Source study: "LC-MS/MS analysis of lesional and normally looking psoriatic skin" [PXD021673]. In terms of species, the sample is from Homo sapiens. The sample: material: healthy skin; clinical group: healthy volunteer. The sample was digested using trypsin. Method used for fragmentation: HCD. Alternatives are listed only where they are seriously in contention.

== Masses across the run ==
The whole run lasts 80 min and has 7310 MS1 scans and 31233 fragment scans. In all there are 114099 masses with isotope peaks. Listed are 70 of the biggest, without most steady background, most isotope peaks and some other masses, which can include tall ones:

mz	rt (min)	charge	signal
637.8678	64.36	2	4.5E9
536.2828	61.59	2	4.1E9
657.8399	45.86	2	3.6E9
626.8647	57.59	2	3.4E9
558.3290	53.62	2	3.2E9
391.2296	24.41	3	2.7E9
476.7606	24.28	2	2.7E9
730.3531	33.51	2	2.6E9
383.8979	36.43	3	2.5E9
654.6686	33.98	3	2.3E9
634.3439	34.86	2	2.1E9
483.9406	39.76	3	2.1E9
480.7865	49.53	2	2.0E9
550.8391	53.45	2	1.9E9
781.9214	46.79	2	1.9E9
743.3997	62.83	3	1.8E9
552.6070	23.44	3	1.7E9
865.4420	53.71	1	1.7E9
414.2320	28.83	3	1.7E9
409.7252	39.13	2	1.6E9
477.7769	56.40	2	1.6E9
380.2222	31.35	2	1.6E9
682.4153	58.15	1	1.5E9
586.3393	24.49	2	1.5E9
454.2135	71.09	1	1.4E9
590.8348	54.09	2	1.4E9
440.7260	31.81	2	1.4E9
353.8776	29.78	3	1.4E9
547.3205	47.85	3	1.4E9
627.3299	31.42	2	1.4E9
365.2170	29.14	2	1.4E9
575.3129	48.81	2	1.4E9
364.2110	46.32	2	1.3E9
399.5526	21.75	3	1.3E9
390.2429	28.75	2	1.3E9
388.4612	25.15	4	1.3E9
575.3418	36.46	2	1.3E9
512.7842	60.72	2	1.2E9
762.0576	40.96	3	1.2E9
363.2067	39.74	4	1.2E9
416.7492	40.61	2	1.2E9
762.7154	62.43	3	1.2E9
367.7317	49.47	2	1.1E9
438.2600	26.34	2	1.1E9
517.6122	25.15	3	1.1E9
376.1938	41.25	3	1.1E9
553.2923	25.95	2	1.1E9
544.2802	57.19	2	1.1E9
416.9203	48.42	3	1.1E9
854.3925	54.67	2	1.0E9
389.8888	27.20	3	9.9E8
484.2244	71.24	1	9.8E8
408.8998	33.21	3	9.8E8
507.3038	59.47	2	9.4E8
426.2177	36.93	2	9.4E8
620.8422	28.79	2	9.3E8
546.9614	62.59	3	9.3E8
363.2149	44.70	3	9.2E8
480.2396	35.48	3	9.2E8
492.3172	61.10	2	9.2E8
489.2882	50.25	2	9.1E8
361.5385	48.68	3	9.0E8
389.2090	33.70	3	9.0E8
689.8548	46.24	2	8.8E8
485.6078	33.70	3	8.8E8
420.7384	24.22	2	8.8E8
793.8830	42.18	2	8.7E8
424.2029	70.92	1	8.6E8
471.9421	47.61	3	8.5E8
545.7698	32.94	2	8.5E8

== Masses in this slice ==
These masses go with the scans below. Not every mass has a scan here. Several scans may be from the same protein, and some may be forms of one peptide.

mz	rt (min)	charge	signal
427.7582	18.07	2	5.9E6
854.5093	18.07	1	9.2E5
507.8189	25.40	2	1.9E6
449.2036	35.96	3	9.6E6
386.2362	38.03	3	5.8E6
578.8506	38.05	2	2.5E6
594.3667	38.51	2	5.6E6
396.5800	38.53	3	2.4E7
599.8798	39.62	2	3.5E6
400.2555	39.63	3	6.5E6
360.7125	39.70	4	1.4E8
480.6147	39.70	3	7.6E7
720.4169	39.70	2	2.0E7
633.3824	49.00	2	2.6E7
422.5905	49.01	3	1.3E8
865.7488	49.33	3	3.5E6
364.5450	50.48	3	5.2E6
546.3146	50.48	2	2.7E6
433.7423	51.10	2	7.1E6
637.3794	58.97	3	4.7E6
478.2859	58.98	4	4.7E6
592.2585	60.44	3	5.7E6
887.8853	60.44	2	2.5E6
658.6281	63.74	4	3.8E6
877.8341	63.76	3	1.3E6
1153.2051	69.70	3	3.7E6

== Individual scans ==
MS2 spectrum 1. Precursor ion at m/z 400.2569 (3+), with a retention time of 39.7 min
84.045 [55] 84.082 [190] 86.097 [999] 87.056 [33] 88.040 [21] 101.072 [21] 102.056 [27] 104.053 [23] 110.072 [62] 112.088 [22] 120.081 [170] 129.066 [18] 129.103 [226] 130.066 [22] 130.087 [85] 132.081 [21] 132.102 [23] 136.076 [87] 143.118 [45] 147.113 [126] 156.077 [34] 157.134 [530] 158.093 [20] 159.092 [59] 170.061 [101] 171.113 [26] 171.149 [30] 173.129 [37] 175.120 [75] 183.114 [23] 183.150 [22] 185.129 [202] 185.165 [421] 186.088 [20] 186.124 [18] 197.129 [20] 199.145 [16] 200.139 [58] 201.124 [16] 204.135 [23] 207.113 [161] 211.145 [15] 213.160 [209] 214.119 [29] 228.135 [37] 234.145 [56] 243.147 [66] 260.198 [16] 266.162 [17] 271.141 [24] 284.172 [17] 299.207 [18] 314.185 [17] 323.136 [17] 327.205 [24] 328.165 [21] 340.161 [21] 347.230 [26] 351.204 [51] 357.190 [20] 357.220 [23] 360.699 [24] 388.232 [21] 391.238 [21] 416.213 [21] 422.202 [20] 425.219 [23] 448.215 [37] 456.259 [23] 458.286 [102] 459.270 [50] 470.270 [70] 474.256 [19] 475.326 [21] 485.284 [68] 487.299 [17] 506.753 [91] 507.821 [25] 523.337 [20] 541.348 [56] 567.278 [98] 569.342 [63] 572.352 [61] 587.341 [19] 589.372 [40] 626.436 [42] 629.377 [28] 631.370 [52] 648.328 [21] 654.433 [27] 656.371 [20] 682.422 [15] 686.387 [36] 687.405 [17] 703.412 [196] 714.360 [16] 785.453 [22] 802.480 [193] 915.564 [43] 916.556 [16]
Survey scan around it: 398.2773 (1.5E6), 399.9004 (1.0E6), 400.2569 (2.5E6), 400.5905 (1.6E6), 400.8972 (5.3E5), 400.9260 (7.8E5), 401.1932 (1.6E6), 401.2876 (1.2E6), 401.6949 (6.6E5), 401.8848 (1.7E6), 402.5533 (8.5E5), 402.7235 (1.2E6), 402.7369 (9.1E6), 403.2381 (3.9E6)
Putative peptide: ALVLVNNKISK
Estimated probability: 99%
Peak annotations:
84.08 → immonium K-NH3
86.10 → immonium L/I
87.06 → immonium N
129.10 → y1-H2O+
130.09 → y1-NH3+
147.11 → y1+
157.13 → a2+
173.13 → IS-CO internal
183.11 → IS-H2O internal
185.13 → b2+
185.17 → LV-CO internal
186.12 → VN-CO internal
201.12 → IS internal
213.16 → LV internal
214.12 → VN internal
234.15 → y2+
243.15 → NK internal
327.21 → LVN internal
328.17 → VNN internal
347.23 → y3+
357.19 → NNK internal
456.26 → VNNK internal
458.29 → y8++
470.27 → NNKI internal
475.33 → y4+
507.82 → y9++
589.37 → y5+
686.39 → y6-NH3+
703.41 → y6+
785.45 → y7-NH3+
802.48 → y7+
915.56 → y8+

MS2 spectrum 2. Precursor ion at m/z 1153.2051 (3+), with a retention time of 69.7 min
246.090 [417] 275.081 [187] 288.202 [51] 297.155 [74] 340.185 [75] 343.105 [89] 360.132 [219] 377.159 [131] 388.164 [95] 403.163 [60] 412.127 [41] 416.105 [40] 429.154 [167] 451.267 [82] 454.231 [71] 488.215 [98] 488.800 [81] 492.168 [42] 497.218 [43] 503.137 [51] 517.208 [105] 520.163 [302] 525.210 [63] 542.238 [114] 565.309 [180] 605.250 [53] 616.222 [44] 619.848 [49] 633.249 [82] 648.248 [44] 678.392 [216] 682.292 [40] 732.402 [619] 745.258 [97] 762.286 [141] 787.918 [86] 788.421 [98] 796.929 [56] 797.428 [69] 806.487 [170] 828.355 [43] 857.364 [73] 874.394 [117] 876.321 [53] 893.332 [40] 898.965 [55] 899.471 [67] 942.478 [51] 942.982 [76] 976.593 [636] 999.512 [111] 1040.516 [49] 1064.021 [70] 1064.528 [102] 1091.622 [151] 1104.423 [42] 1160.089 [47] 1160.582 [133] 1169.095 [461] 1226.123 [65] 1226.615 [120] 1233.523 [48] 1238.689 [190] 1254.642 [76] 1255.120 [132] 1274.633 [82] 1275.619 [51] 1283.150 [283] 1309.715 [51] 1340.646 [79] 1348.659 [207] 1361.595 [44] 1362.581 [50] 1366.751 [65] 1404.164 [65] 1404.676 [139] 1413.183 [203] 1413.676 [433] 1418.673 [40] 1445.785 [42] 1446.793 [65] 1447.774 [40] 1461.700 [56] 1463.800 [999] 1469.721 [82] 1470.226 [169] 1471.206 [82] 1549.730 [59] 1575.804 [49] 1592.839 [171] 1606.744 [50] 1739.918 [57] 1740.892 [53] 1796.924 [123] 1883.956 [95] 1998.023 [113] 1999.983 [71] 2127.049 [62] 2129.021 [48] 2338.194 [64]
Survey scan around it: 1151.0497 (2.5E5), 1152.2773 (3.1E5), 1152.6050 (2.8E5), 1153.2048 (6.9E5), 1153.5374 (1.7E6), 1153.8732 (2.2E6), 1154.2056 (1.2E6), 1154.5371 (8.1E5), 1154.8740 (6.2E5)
Putative peptide: NMNC[+57.0215]IEMGGNPLENSGFEPGAFDGLKLNYLR
Estimated probability: 99%
Peak annotations:
246.09 → b2+
275.08 → NC[+57.0215] internal
288.20 → y2+
340.19 → PLE internal
343.11 → b3-NH3+
360.13 → b3+
388.16 → NC[+57.0215]I internal
403.16 → C[+57.0215]IE internal
451.27 → y3+
454.23 → NPLE internal
488.22 → PGAFD internal
488.80 → y8++
492.17 → a4+
503.14 → b4-NH3+
517.21 → NC[+57.0215]IE internal
520.16 → b4+
565.31 → y4+
605.25 → a5+
616.22 → b5-NH3+
619.85 → y10++
633.25 → b5+
678.39 → y5+
732.40 → y13++
745.26 → b6-NH3+
762.29 → b6+
787.92 → y14-H2O++
788.42 → y14-NH3++
796.93 → y14++
797.43 → y14++ 13C
806.49 → y6+
893.33 → b7+
898.97 → y16++
899.47 → y16++ 13C
942.48 → y17++
942.98 → y17++ 13C
976.59 → y8+
999.51 → y18++
1064.02 → y19++
1064.53 → y19++ 13C
1091.62 → y9+
1160.09 → y21-H2O++
1160.58 → y21-NH3++
1169.10 → y21++
1226.12 → y22++
1226.62 → y22++ 13C
1238.69 → y10+
1254.64 → y23++
1274.63 → y24-NH3++
1283.15 → y24++
1309.72 → y11+
1348.66 → y25++
1366.75 → y12+
1404.16 → y26-H2O++
1404.68 → y26-NH3++
1413.18 → y26++
1413.68 → y26++ 13C
1445.79 → y13-H2O+
1446.79 → y13-H2O+ 13C
1463.80 → y13+
1469.72 → y27++
1470.23 → y27++ 13C
1549.73 → y28++
1575.80 → y14-NH3+
1592.84 → y14+
1606.74 → y29++
1739.92 → y15+
1796.92 → y16+
1883.96 → y17+
1998.02 → y18+
2127.05 → y19+

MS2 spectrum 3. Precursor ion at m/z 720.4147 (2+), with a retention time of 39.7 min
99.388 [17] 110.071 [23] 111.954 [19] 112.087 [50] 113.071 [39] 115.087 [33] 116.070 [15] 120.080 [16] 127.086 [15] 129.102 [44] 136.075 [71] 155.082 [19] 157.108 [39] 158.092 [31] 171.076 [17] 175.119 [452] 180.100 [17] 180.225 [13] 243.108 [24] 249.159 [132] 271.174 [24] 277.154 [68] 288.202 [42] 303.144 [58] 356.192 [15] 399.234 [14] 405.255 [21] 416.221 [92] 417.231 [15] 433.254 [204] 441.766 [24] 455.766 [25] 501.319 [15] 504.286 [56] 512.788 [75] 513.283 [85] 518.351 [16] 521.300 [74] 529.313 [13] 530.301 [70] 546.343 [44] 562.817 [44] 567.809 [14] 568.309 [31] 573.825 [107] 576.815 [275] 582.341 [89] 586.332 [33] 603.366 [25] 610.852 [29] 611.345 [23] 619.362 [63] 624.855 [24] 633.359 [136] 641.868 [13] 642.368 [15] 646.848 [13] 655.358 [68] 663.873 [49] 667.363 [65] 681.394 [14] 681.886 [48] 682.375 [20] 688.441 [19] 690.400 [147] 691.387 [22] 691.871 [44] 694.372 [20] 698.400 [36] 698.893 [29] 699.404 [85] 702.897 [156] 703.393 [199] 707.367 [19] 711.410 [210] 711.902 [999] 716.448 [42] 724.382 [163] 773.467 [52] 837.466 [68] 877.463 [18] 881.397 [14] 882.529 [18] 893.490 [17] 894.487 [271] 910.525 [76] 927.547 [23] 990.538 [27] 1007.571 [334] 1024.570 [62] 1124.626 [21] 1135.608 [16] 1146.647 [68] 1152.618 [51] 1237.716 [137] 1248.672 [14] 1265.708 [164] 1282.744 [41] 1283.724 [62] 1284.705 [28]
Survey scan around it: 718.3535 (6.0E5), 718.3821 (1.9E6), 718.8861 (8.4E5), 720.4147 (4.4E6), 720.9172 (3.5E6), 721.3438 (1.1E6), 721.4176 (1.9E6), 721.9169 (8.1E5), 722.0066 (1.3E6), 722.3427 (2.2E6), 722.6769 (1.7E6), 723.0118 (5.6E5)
Putative peptide: LYRLGLGHNQIR
Estimated probability: 99%
Peak annotations:
110.07 → immonium H
112.09 → immonium R-NH3
136.08 → immonium Y
157.11 → y1-H2O+
158.09 → y1-NH3+
175.12 → y1+
243.11 → NQ internal
249.16 → a2+
271.17 → y2-NH3+
277.15 → b2+
288.20 → y2+
356.19 → NQI internal
399.23 → y3-NH3+
405.26 → a3+
433.25 → b3+
455.77 → b8++
504.29 → y9++
512.79 → b9++
513.28 → y4-NH3+
529.31 → b4-NH3+
530.30 → y4+
546.34 → b4+
567.81 → b10-H2O++
568.31 → b10-NH3++
573.83 → y10-NH3++
576.82 → b10++
582.34 → y10++
586.33 → b5-NH3+
603.37 → b5+
633.36 → b11++
655.36 → y11-NH3++
663.87 → y11++
667.36 → y5+
711.41 → parent-H2O++
711.90 → parent-NH3++
716.45 → b6+
724.38 → y6+
773.47 → b7+
837.47 → y7+
877.46 → y8-NH3+
882.53 → a8+
893.49 → b8-NH3+
894.49 → y8+
910.53 → b8+
990.54 → y9-NH3+
1007.57 → y9+
1024.57 → b9+
1124.63 → a10+
1135.61 → b10-NH3+
1146.65 → y10-NH3+
1152.62 → b10+
1237.72 → a11+
1248.67 → b11-NH3+
1265.71 → b11+

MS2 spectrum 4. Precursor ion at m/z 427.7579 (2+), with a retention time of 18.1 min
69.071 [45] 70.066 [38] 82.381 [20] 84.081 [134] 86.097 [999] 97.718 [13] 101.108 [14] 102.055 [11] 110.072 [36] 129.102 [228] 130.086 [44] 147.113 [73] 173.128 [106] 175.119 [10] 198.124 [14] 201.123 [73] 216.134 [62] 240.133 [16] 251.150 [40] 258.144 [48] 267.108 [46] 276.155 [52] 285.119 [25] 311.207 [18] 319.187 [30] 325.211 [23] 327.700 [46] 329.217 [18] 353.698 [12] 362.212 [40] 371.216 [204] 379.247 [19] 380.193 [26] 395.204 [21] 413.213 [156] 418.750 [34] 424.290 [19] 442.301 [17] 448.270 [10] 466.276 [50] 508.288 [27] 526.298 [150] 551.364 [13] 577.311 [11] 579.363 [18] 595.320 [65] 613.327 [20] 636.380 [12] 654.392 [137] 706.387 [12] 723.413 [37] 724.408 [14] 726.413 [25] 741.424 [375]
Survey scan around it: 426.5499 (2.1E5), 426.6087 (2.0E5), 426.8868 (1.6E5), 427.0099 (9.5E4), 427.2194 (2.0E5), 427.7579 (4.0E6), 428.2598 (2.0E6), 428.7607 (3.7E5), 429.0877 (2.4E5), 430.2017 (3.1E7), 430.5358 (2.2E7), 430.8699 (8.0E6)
Putative peptide: ISKIHEK
Estimated probability: 99%
Peak annotations:
84.08 → immonium K-NH3
86.10 → immonium L/I
101.11 → immonium K
102.06 → immonium E
110.07 → immonium H
129.10 → y1-H2O+
130.09 → y1-NH3+
147.11 → y1+
173.13 → a2+
198.12 → SK-H2O internal
201.12 → b2+
216.13 → SK internal
251.15 → IH internal
258.14 → y2-H2O+
267.11 → HE internal
276.16 → y2+
311.21 → b3-H2O+
319.19 → y5-NH3++
327.70 → y5++
329.22 → b3+
362.21 → y6-H2O++
371.22 → y6++
379.25 → KIH internal
380.19 → IHE internal
395.20 → y3-H2O+
413.21 → y3+
418.75 → parent-H2O++
424.29 → b4-H2O+
442.30 → b4+
466.28 → SKIH internal
508.29 → y4-H2O+
526.30 → y4+
551.36 → a5+
579.36 → b5+
636.38 → y5-H2O+
654.39 → y5+
723.41 → y6-H2O+
741.42 → y6+

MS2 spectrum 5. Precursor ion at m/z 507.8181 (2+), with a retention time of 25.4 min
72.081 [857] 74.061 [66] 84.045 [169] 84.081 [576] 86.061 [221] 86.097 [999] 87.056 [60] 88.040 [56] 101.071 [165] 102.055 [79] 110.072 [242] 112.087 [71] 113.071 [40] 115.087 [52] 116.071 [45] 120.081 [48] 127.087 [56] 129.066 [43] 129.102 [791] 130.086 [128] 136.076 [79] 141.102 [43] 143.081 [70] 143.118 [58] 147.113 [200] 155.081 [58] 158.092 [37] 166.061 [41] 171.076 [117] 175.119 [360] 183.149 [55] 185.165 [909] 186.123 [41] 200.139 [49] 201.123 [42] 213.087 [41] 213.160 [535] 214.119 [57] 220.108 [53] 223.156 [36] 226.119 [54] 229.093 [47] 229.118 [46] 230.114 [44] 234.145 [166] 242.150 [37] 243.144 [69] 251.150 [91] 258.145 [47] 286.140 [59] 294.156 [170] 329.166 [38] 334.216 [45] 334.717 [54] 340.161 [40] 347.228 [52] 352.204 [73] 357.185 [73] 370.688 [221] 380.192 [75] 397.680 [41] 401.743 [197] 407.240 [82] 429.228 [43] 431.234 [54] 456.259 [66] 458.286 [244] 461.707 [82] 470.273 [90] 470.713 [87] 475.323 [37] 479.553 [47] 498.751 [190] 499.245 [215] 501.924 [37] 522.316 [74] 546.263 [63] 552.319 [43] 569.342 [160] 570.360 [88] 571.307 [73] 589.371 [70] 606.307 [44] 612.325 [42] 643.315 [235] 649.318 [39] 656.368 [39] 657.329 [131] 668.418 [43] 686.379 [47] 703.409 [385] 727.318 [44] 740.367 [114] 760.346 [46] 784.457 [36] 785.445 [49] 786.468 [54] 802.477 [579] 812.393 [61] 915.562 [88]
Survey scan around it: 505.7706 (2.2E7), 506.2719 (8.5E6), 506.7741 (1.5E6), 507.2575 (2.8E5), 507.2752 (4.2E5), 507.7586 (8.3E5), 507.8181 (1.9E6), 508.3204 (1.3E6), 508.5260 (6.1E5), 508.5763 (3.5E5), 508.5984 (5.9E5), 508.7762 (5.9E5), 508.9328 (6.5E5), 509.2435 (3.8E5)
Against scan 1, this peptide measures about 184.13 Da lighter. Recurring here: that scan's y2+, y3+, y4+, y5+, y6+, y7+, y8+ and y8++.
Putative peptide: VLVNNKISK
Estimated probability: 99%
Peak annotations:
72.08 → immonium V
84.08 → immonium K-NH3
86.10 → immonium L/I
87.06 → immonium N
129.10 → y1-H2O+
130.09 → y1-NH3+
147.11 → y1+
185.17 → a2+
186.12 → VN-CO internal
201.12 → IS internal
213.16 → b2+
214.12 → VN internal
229.09 → NN internal
234.15 → y2+
243.14 → NK internal
347.23 → y3+
352.20 → y6++
357.19 → NNK internal
401.74 → y7++
456.26 → VNNK internal
458.29 → y8++
470.27 → NNKI internal
475.32 → y4+
589.37 → y5+
686.38 → y6-NH3+
703.41 → y6+
785.45 → y7-NH3+
802.48 → y7+
915.56 → y8+

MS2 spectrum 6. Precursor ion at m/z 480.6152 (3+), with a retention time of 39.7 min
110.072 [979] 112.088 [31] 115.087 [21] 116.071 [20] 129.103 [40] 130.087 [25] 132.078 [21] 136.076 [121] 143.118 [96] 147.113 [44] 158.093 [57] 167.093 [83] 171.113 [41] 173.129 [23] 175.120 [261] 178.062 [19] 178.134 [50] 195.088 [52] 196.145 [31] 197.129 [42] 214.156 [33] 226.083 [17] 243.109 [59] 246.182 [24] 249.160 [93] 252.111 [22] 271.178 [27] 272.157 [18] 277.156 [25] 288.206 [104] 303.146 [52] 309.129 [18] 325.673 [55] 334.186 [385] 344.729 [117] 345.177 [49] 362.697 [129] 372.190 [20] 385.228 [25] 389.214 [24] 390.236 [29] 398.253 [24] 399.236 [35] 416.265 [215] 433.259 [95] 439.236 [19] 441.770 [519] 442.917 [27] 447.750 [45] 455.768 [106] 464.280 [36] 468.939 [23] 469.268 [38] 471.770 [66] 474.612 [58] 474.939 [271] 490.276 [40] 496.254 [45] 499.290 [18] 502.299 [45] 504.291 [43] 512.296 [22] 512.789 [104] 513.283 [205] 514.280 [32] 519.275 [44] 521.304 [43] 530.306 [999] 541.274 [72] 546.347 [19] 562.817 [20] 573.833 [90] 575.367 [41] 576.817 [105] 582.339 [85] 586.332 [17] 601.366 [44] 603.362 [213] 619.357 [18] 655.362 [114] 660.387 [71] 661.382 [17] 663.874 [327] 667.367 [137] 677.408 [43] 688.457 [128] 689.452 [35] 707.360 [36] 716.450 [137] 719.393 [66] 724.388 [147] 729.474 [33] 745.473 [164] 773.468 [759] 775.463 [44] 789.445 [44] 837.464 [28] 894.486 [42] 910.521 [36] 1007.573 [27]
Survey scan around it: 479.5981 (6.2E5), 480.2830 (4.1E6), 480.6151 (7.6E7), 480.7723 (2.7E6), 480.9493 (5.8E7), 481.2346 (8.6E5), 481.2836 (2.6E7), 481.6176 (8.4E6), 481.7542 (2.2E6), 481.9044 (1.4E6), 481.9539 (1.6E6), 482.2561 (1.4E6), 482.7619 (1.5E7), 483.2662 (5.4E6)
Same neutral mass as scan 3, at another charge and at about the same time. The peaks in common include that scan's y5+, y6+, y7+, y8+, y9+, y9++, y10++ and y11++.
Putative peptide: LYRLGLGHNQIR
Estimated probability: 90%
Peak annotations:
110.07 → immonium H
112.09 → immonium R-NH3
136.08 → immonium Y
143.12 → LG-CO internal
158.09 → y1-NH3+
167.09 → GH-CO internal
171.11 → LG internal
175.12 → y1+
195.09 → GH internal
243.11 → NQ internal
249.16 → a2+
252.11 → HN internal
271.18 → y2-NH3+
277.16 → b2+
288.21 → y2+
309.13 → GHN internal
325.67 → y5-NH3++
334.19 → y5++
362.70 → y6++
398.25 → y3-H2O+
399.24 → y3-NH3+
416.27 → y3+
433.26 → b3+
439.24 → y8-NH3++
442.92 → y11+++
447.75 → y8++
455.77 → b8++
474.61 → parent-H2O+++
474.94 → parent-NH3+++
490.28 → YRLG internal
504.29 → y9++
512.30 → y4-H2O+
512.79 → b9++
513.28 → y4-NH3+
530.31 → y4+
546.35 → b4+
573.83 → y10-NH3++
575.37 → a5+
576.82 → b10++
582.34 → y10++
586.33 → b5-NH3+
603.36 → b5+
655.36 → y11-NH3++
663.87 → y11++
667.37 → y5+
707.36 → y6-NH3+
716.45 → b6+
724.39 → y6+
745.47 → a7+
773.47 → b7+
837.46 → y7+
894.49 → y8+
910.52 → b8+
1007.57 → y9+

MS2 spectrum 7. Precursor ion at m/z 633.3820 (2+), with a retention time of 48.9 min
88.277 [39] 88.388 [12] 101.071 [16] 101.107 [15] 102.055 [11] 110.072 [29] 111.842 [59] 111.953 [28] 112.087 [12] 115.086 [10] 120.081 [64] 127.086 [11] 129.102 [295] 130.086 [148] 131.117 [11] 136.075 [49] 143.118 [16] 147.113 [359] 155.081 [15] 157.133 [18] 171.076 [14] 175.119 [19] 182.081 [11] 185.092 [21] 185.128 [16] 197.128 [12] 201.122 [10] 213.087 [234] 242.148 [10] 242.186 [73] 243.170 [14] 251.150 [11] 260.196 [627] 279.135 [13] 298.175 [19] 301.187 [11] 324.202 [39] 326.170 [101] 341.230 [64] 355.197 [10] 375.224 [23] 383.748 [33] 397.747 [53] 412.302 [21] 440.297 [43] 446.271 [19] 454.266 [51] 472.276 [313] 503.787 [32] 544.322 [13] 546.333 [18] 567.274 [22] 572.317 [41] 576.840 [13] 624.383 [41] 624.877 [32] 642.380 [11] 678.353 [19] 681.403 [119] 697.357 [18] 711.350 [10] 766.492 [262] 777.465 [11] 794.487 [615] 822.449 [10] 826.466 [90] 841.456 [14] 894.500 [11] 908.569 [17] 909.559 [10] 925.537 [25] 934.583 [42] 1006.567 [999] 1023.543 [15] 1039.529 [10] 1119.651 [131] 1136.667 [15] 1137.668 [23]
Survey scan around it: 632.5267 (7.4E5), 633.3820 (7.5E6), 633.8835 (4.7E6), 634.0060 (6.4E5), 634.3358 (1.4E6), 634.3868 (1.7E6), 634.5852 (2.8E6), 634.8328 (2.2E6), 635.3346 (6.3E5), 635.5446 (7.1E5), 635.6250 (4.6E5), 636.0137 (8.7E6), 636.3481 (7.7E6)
Putative peptide: LARVPSGLPDLK
Estimated probability: 99%
Peak annotations:
101.11 → immonium K
112.09 → immonium R-NH3
129.10 → y1-H2O+
130.09 → y1-NH3+
147.11 → y1+
157.13 → a2+
185.09 → PS internal
185.13 → b2+
197.13 → VP internal
213.09 → PD internal
242.19 → y2-H2O+
243.17 → y2-NH3+
260.20 → y2+
324.20 → b3-NH3+
326.17 → LPD internal
341.23 → b3+
355.20 → PSGL internal
375.22 → y3+
397.75 → b8++
412.30 → a4+
440.30 → b4+
446.27 → b9++
454.27 → y4-H2O+
472.28 → y4+
503.79 → b10++
567.27 → PSGLPD internal
576.84 → y11++
624.38 → b6+
642.38 → y6+
681.40 → b7+
766.49 → a8+
777.47 → b8-NH3+
794.49 → b8+
826.47 → y8+
925.54 → y9+
1006.57 → b10+
1119.65 → b11+

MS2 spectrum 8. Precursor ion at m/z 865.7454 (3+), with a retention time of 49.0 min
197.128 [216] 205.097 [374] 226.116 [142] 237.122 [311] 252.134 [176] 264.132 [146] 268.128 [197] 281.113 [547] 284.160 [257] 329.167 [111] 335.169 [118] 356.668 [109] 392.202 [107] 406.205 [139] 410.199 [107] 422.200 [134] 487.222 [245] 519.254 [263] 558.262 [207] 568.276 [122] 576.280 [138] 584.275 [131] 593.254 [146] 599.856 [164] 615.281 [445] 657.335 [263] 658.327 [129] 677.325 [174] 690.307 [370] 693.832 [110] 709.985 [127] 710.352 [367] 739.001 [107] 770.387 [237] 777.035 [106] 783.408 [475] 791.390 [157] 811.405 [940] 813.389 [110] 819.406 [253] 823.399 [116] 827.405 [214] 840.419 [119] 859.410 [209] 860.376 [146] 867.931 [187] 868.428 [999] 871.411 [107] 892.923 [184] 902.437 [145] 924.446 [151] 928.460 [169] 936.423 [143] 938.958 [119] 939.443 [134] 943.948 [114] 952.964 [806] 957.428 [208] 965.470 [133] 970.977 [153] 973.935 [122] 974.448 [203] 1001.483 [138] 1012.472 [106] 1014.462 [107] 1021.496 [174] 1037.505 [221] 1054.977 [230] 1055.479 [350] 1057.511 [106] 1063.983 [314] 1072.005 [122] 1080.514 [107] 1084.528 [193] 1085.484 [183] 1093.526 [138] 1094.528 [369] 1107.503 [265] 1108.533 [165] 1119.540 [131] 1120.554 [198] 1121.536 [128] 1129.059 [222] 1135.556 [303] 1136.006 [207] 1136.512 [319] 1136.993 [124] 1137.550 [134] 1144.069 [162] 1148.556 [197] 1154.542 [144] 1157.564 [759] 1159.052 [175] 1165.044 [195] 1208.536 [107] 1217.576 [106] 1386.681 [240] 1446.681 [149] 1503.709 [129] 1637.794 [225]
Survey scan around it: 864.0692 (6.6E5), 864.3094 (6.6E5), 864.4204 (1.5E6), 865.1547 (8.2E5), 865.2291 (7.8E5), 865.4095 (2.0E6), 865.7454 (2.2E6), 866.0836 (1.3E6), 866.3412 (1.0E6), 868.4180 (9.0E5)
Putative peptide: no peptide assigned

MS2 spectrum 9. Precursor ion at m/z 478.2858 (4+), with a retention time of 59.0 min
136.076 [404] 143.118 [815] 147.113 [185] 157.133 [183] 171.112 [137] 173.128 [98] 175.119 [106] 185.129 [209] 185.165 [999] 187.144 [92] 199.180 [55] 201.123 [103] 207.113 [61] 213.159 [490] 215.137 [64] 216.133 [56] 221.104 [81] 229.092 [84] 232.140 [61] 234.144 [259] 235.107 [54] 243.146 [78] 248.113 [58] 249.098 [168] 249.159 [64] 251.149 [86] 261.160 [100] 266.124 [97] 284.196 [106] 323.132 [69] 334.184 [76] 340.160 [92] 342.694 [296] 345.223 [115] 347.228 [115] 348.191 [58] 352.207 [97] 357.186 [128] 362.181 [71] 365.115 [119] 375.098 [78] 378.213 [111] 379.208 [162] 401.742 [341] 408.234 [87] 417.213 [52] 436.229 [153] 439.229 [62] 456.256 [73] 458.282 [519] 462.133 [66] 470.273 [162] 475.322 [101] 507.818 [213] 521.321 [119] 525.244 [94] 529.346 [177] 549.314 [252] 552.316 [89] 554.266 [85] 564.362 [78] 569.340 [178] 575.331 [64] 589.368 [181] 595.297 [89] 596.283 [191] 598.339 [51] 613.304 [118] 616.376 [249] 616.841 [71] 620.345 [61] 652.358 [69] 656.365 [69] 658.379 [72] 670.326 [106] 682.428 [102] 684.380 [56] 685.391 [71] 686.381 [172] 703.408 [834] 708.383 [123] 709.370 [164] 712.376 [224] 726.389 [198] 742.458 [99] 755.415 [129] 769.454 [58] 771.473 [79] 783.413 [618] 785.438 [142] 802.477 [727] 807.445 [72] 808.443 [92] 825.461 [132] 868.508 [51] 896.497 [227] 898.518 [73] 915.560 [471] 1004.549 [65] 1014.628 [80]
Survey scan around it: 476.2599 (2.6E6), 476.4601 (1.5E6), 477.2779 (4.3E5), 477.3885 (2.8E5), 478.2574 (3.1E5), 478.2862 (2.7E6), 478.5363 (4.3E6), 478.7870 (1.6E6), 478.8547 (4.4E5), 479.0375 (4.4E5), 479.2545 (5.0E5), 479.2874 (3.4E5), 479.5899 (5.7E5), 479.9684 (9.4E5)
Against scan 1, this peptide measures about 711.37 Da heavier. Shared peaks include that scan's y3+, y4+, y5+, y6+, y7+, y8+, y8++ and y9++. Shifted by that mass: that scan's b2+ to 896.50 (b8+ here).
Putative peptide: GLQHLYALVLVNNKISK
Estimated probability: 99%
Peak annotations:
136.08 → immonium Y
143.12 → a2+
147.11 → y1+
157.13 → AL-CO internal
171.11 → b2+
173.13 → IS-CO internal
185.13 → AL internal
185.17 → LV-CO internal
201.12 → IS internal
207.11 → YA-CO internal
213.16 → LV internal
216.13 → y2-H2O+
229.09 → NN internal
234.14 → y2+
235.11 → YA internal
243.15 → NK internal
251.15 → HL internal
266.12 → QH internal
284.20 → ALV internal
347.23 → y3+
348.19 → LYA internal
352.21 → y6++
357.19 → NNK internal
379.21 → LQH internal
401.74 → y7++
408.23 → a4+
436.23 → b4+
456.26 → VNNK internal
458.28 → y8++
470.27 → NNKI internal
475.32 → y4+
507.82 → y9++
521.32 → a5+
549.31 → b5+
564.36 → y10++
589.37 → y5+
684.38 → a6+
685.39 → y6-H2O+
686.38 → y6-NH3+
703.41 → y6+
712.38 → b6+
755.42 → a7+
783.41 → b7+
802.48 → y7+
868.51 → a8+
896.50 → b8+
915.56 → y8+
1014.63 → y9+

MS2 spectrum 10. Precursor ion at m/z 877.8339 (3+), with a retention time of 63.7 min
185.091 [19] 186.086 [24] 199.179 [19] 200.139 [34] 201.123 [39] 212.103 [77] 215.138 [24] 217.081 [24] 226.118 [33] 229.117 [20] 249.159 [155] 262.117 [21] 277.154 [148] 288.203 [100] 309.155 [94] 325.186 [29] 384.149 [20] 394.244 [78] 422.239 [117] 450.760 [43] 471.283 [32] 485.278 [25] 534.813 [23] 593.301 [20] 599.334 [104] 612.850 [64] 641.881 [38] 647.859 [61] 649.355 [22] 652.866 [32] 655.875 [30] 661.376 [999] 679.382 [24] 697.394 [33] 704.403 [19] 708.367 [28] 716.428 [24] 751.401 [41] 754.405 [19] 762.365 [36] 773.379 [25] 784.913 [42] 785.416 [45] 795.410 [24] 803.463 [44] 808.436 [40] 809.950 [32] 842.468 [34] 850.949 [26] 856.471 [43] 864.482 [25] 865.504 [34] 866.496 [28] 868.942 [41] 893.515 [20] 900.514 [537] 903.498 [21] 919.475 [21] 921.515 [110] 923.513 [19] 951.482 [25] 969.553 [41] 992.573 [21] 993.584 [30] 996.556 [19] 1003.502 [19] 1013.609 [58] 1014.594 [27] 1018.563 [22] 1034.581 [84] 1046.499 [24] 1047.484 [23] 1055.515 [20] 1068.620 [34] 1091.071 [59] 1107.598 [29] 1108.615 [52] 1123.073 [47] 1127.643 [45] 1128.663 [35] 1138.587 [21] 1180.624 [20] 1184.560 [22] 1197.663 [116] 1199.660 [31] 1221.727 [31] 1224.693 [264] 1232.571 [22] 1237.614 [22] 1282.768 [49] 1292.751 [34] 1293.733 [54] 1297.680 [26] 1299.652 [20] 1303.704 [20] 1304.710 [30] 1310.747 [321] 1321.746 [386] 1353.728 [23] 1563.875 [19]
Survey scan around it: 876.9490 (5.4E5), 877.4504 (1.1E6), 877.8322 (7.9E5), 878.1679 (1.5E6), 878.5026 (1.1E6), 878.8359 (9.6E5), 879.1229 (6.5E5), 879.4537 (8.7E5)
Putative peptide: LYISKNHLVEIPPNLPSSLVELR
Estimated probability: 99%
Peak annotations:
185.09 → PS internal
201.12 → IS internal
212.10 → PN internal
229.12 → VE internal
249.16 → a2+
277.15 → b2+
288.20 → y2+
309.16 → PPN internal
325.19 → PNL internal
422.24 → IPPN internal
450.76 → y8++
485.28 → b8++
534.81 → b9++
599.33 → b10++
612.85 → y11++
652.87 → y12-NH3++
655.88 → b11++
661.38 → y12++
704.40 → b12++
716.43 → y6+
803.46 → y7+
809.95 → b14++
856.47 → b7+
866.50 → b15++
900.51 → y8+
969.55 → b8+
1068.62 → b9+
1127.64 → y10+
1197.66 → b10+
1224.69 → y11+
1304.71 → y12-NH3+
1310.75 → b11+
1321.75 → y12+
1563.88 → y14+

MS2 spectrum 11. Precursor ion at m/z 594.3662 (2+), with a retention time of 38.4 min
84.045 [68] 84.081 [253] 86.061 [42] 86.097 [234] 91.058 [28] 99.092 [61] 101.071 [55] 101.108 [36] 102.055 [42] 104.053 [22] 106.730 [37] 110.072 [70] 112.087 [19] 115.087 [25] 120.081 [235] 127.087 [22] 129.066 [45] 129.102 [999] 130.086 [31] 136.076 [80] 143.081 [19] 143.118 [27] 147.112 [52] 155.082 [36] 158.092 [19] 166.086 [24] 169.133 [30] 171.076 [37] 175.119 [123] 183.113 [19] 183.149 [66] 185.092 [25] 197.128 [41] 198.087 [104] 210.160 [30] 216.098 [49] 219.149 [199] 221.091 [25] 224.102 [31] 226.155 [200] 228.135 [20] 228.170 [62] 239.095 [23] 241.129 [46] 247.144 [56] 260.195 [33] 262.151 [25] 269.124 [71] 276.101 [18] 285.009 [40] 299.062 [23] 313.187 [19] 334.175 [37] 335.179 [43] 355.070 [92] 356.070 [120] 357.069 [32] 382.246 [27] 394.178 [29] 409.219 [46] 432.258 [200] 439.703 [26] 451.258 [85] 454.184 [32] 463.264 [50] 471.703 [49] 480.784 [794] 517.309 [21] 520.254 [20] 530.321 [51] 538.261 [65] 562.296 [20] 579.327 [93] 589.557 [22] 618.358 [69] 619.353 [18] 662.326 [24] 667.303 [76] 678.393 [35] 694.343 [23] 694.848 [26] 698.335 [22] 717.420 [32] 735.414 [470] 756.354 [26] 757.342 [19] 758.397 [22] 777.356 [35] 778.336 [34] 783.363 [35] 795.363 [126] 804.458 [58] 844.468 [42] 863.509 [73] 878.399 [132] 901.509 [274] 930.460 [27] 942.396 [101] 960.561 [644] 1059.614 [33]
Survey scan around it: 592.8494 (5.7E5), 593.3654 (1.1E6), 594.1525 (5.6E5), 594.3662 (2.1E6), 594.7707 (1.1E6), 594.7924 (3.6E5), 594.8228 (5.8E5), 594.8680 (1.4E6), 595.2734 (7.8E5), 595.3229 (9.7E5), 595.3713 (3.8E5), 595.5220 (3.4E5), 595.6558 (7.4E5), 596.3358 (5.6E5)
Putative peptide: KVPKGVFSGLR
Estimated probability: 99%
Peak annotations:
84.08 → immonium K-NH3
86.10 → immonium L/I
101.11 → a1+
112.09 → immonium R-NH3
120.08 → immonium F
158.09 → y1-NH3+
175.12 → y1+
210.16 → b2-H2O+
228.17 → b2+
334.18 → VFS internal
382.25 → VPKG internal
432.26 → y4+
480.78 → y9++
530.32 → y10++
562.30 → y5-NH3+
579.33 → y5+
678.39 → y6+
735.41 → y7+
863.51 → y8+
960.56 → y9+
Further peaks fit a co-eluting peptide: FVM[+15.9949]QEEFSR (2+), giving b2+ 247.14, y2+ 262.15, b3+ 394.18, y3+ 409.22, y4+ 538.26, y5+ 667.30, y6+ 795.36, y7+ 942.40

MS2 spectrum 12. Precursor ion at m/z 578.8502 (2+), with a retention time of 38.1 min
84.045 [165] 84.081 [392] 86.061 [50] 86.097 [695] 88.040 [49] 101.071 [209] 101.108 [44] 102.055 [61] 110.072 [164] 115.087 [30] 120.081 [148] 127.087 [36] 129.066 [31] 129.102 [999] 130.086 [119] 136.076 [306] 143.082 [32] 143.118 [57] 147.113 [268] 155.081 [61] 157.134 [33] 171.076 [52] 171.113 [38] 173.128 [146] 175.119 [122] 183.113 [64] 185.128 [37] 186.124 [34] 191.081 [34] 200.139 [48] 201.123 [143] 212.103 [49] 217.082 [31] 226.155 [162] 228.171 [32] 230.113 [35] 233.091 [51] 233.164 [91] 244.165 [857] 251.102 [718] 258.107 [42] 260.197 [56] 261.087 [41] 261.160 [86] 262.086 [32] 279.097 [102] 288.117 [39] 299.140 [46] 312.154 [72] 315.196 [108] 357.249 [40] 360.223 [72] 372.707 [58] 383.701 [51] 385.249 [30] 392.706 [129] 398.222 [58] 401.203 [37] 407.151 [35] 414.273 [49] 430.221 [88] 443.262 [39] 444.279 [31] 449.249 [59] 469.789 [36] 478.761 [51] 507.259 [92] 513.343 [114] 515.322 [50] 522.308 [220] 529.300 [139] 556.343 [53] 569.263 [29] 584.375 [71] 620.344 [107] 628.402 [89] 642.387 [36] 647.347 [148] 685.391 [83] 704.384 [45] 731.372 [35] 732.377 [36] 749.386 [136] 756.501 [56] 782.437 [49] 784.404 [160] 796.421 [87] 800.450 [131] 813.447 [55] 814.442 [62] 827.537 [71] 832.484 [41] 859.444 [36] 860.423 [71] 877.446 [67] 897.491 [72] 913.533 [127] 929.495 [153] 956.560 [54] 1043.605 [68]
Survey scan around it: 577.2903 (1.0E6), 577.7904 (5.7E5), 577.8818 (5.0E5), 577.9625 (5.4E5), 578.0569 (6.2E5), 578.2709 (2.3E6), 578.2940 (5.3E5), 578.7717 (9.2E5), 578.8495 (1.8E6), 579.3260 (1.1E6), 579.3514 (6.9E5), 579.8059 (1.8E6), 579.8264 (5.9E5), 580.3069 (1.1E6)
Putative peptide: ISEAKLTGIPK
Estimated probability: 99%
Peak annotations:
84.05 → immonium E-H2O
84.08 → immonium K-NH3
86.10 → immonium L/I
101.11 → immonium K
102.06 → immonium E
129.10 → y1-H2O+
130.09 → y1-NH3+
147.11 → y1+
173.13 → a2+
183.11 → b2-H2O+
201.12 → b2+
226.16 → y2-H2O+
244.17 → y2+
288.12 → SEA internal
312.15 → b3-H2O+
357.25 → y3+
401.20 → b4+
414.27 → y4+
469.79 → y9-H2O++
515.32 → y5+
522.31 → y10++
529.30 → b5+
628.40 → y6+
642.39 → b6+
756.50 → y7+
782.44 → b8-H2O+
800.45 → b8+
827.54 → y8+
913.53 → b9+
956.56 → y9+
1043.61 → y10+
Further peaks fit a co-eluting peptide: DYQELM[+15.9949]NVK (2+), giving b2+ 279.10, y3+ 360.22, y4+ 507.26, y5+ 620.34, y6+ 749.39, y7+ 877.45

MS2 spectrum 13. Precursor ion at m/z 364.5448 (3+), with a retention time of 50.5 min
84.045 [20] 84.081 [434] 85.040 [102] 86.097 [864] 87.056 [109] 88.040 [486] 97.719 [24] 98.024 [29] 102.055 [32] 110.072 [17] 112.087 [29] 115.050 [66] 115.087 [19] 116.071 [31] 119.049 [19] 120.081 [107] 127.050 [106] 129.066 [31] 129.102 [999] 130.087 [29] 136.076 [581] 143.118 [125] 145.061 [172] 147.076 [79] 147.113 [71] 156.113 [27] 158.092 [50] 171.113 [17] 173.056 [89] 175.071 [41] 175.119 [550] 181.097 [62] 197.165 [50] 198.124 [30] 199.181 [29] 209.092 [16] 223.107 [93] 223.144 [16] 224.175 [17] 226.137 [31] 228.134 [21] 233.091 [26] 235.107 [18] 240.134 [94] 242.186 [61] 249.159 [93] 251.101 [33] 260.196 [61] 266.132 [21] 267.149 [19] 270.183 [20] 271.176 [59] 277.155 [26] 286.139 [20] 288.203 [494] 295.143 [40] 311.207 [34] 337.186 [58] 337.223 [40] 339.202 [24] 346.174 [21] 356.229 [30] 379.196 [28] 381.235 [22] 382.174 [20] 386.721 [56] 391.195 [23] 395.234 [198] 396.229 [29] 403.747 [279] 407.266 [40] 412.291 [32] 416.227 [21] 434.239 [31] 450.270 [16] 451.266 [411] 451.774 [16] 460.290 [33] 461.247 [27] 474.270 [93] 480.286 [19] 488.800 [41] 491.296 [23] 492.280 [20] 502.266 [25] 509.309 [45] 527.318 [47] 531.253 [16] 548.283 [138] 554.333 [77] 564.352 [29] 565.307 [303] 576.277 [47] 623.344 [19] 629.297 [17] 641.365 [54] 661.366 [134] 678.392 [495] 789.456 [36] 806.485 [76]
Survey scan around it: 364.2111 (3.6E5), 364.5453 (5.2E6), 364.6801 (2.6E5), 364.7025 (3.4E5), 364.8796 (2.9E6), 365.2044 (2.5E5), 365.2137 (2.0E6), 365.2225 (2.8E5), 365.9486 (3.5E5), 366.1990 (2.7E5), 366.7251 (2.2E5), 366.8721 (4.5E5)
Compared with scan 2, the neutral mass is about 2365.98 Da lighter. The peaks in common include scan 2's y2+, y3+, y4+, y5+, y6+ and y8++.
Putative peptide: DGLKLNYLR
Estimated probability: 99%
Peak annotations:
84.08 → immonium K-NH3
86.10 → immonium L/I
87.06 → immonium N
88.04 → a1+
112.09 → immonium R-NH3
136.08 → immonium Y
143.12 → GL-CO internal
145.06 → a2+
158.09 → y1-NH3+
171.11 → GL internal
173.06 → b2+
175.12 → y1+
226.14 → y3++
228.13 → LN internal
242.19 → LK internal
249.16 → YL-CO internal
271.18 → y2-NH3+
277.16 → YL internal
286.14 → b3+
288.20 → y2+
356.23 → KLN internal
391.20 → LNY internal
395.23 → y6-NH3++
403.75 → y6++
412.29 → GLKL internal
434.24 → y3-NH3+
451.27 → y3+
451.77 → y7-NH3++
460.29 → y7++
480.29 → y8-NH3++
488.80 → y8++
509.31 → b5-H2O+
527.32 → b5+
548.28 → y4-NH3+
565.31 → y4+
641.37 → b6+
661.37 → y5-NH3+
678.39 → y5+
789.46 → y6-NH3+
806.49 → y6+

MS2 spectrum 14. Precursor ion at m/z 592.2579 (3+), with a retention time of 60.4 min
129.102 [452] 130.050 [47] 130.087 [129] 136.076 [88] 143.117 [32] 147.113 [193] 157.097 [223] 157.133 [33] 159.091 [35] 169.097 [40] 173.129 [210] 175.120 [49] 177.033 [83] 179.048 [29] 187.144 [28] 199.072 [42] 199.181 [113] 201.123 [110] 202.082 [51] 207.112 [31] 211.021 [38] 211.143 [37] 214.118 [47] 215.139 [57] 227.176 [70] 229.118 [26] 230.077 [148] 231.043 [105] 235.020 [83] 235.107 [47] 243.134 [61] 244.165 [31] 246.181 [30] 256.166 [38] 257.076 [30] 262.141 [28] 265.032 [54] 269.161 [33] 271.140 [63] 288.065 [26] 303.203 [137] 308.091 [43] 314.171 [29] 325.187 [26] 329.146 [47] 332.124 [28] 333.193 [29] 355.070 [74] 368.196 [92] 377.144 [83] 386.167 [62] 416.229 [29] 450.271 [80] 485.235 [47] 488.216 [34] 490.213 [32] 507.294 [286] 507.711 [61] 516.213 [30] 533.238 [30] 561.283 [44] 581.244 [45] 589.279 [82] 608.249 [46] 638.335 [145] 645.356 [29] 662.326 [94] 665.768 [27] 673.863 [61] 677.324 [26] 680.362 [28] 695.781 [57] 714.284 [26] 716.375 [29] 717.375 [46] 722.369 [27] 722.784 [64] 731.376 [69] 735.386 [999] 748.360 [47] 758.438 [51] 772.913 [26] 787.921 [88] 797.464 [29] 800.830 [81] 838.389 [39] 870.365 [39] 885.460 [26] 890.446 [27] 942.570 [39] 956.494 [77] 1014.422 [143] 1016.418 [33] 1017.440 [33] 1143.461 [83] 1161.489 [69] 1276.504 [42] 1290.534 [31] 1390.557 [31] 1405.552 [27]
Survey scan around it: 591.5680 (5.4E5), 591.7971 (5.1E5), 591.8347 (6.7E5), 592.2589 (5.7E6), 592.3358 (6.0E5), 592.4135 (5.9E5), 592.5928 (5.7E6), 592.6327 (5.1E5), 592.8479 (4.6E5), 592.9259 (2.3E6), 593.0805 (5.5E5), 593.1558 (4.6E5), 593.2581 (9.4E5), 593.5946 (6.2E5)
Putative peptide: VGVNDFC[+305.0682]PMGFGVK
Estimated probability: 90%
Peak annotations:
129.10 → a2+
130.09 → y1-NH3+
147.11 → y1+
157.10 → b2+
202.08 → ND-CO internal
214.12 → VN internal
230.08 → ND internal
246.18 → y2+
256.17 → b3+
271.14 → GVN internal
303.20 → y3+
329.15 → VND internal
368.20 → y7++
377.14 → NDF internal
386.17 → GVND internal
450.27 → y4+
485.24 → b5+
490.21 → PMGFG internal
507.29 → y5+
589.28 → PMGFGV internal
638.34 → y6+
735.39 → y7+
800.83 → y12-H2O++
1143.46 → y8+
1290.53 → y9+
1405.55 → y10+

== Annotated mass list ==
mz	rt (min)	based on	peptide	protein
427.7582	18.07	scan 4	ISKIHEK	BGN
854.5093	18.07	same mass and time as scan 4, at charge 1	ISKIHEK	BGN
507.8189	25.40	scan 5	VLVNNKISK	BGN
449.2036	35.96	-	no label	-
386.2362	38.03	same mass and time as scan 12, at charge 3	ISEAKLTGIPK	BGN
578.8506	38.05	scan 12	ISEAKLTGIPK	BGN
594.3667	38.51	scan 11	KVPKGVFSGLR	BGN
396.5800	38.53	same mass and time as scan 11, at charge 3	KVPKGVFSGLR	BGN
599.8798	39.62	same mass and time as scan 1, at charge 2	ALVLVNNKISK	BGN
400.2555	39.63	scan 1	ALVLVNNKISK	BGN
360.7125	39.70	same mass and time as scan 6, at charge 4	LYRLGLGHNQIR	BGN
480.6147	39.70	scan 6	LYRLGLGHNQIR	BGN
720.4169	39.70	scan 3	LYRLGLGHNQIR	BGN
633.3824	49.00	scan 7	LARVPSGLPDLK	BGN
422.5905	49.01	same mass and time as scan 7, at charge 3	LARVPSGLPDLK	BGN
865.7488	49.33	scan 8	no label	-
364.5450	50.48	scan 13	DGLKLNYLR	BGN
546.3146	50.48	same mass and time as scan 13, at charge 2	DGLKLNYLR	BGN
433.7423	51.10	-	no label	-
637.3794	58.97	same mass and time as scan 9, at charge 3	GLQHLYALVLVNNKISK	BGN
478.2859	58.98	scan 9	GLQHLYALVLVNNKISK	BGN
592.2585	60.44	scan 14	VGVNDFC[+305.0682]PMGFGVK	BGN
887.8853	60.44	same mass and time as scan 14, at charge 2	VGVNDFC[+305.0682]PMGFGVK	BGN
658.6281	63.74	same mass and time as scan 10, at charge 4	LYISKNHLVEIPPNLPSSLVELR	BGN
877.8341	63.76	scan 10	LYISKNHLVEIPPNLPSSLVELR	BGN
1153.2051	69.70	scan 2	NMNC[+57.0215]IEMGGNPLENSGFEPGAFDGLKLNYLR	BGN

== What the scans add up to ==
- Scans 1, 2, 3, 4, 5, 6, 7, 9, 10, 11, 12, 13 and 14: 12 peptides of Biglycan (BGN, P21810). These scans cover residues 112-132, 143-165, 173-225, 255-266, 289-300 and 315-328 of its 368 residues.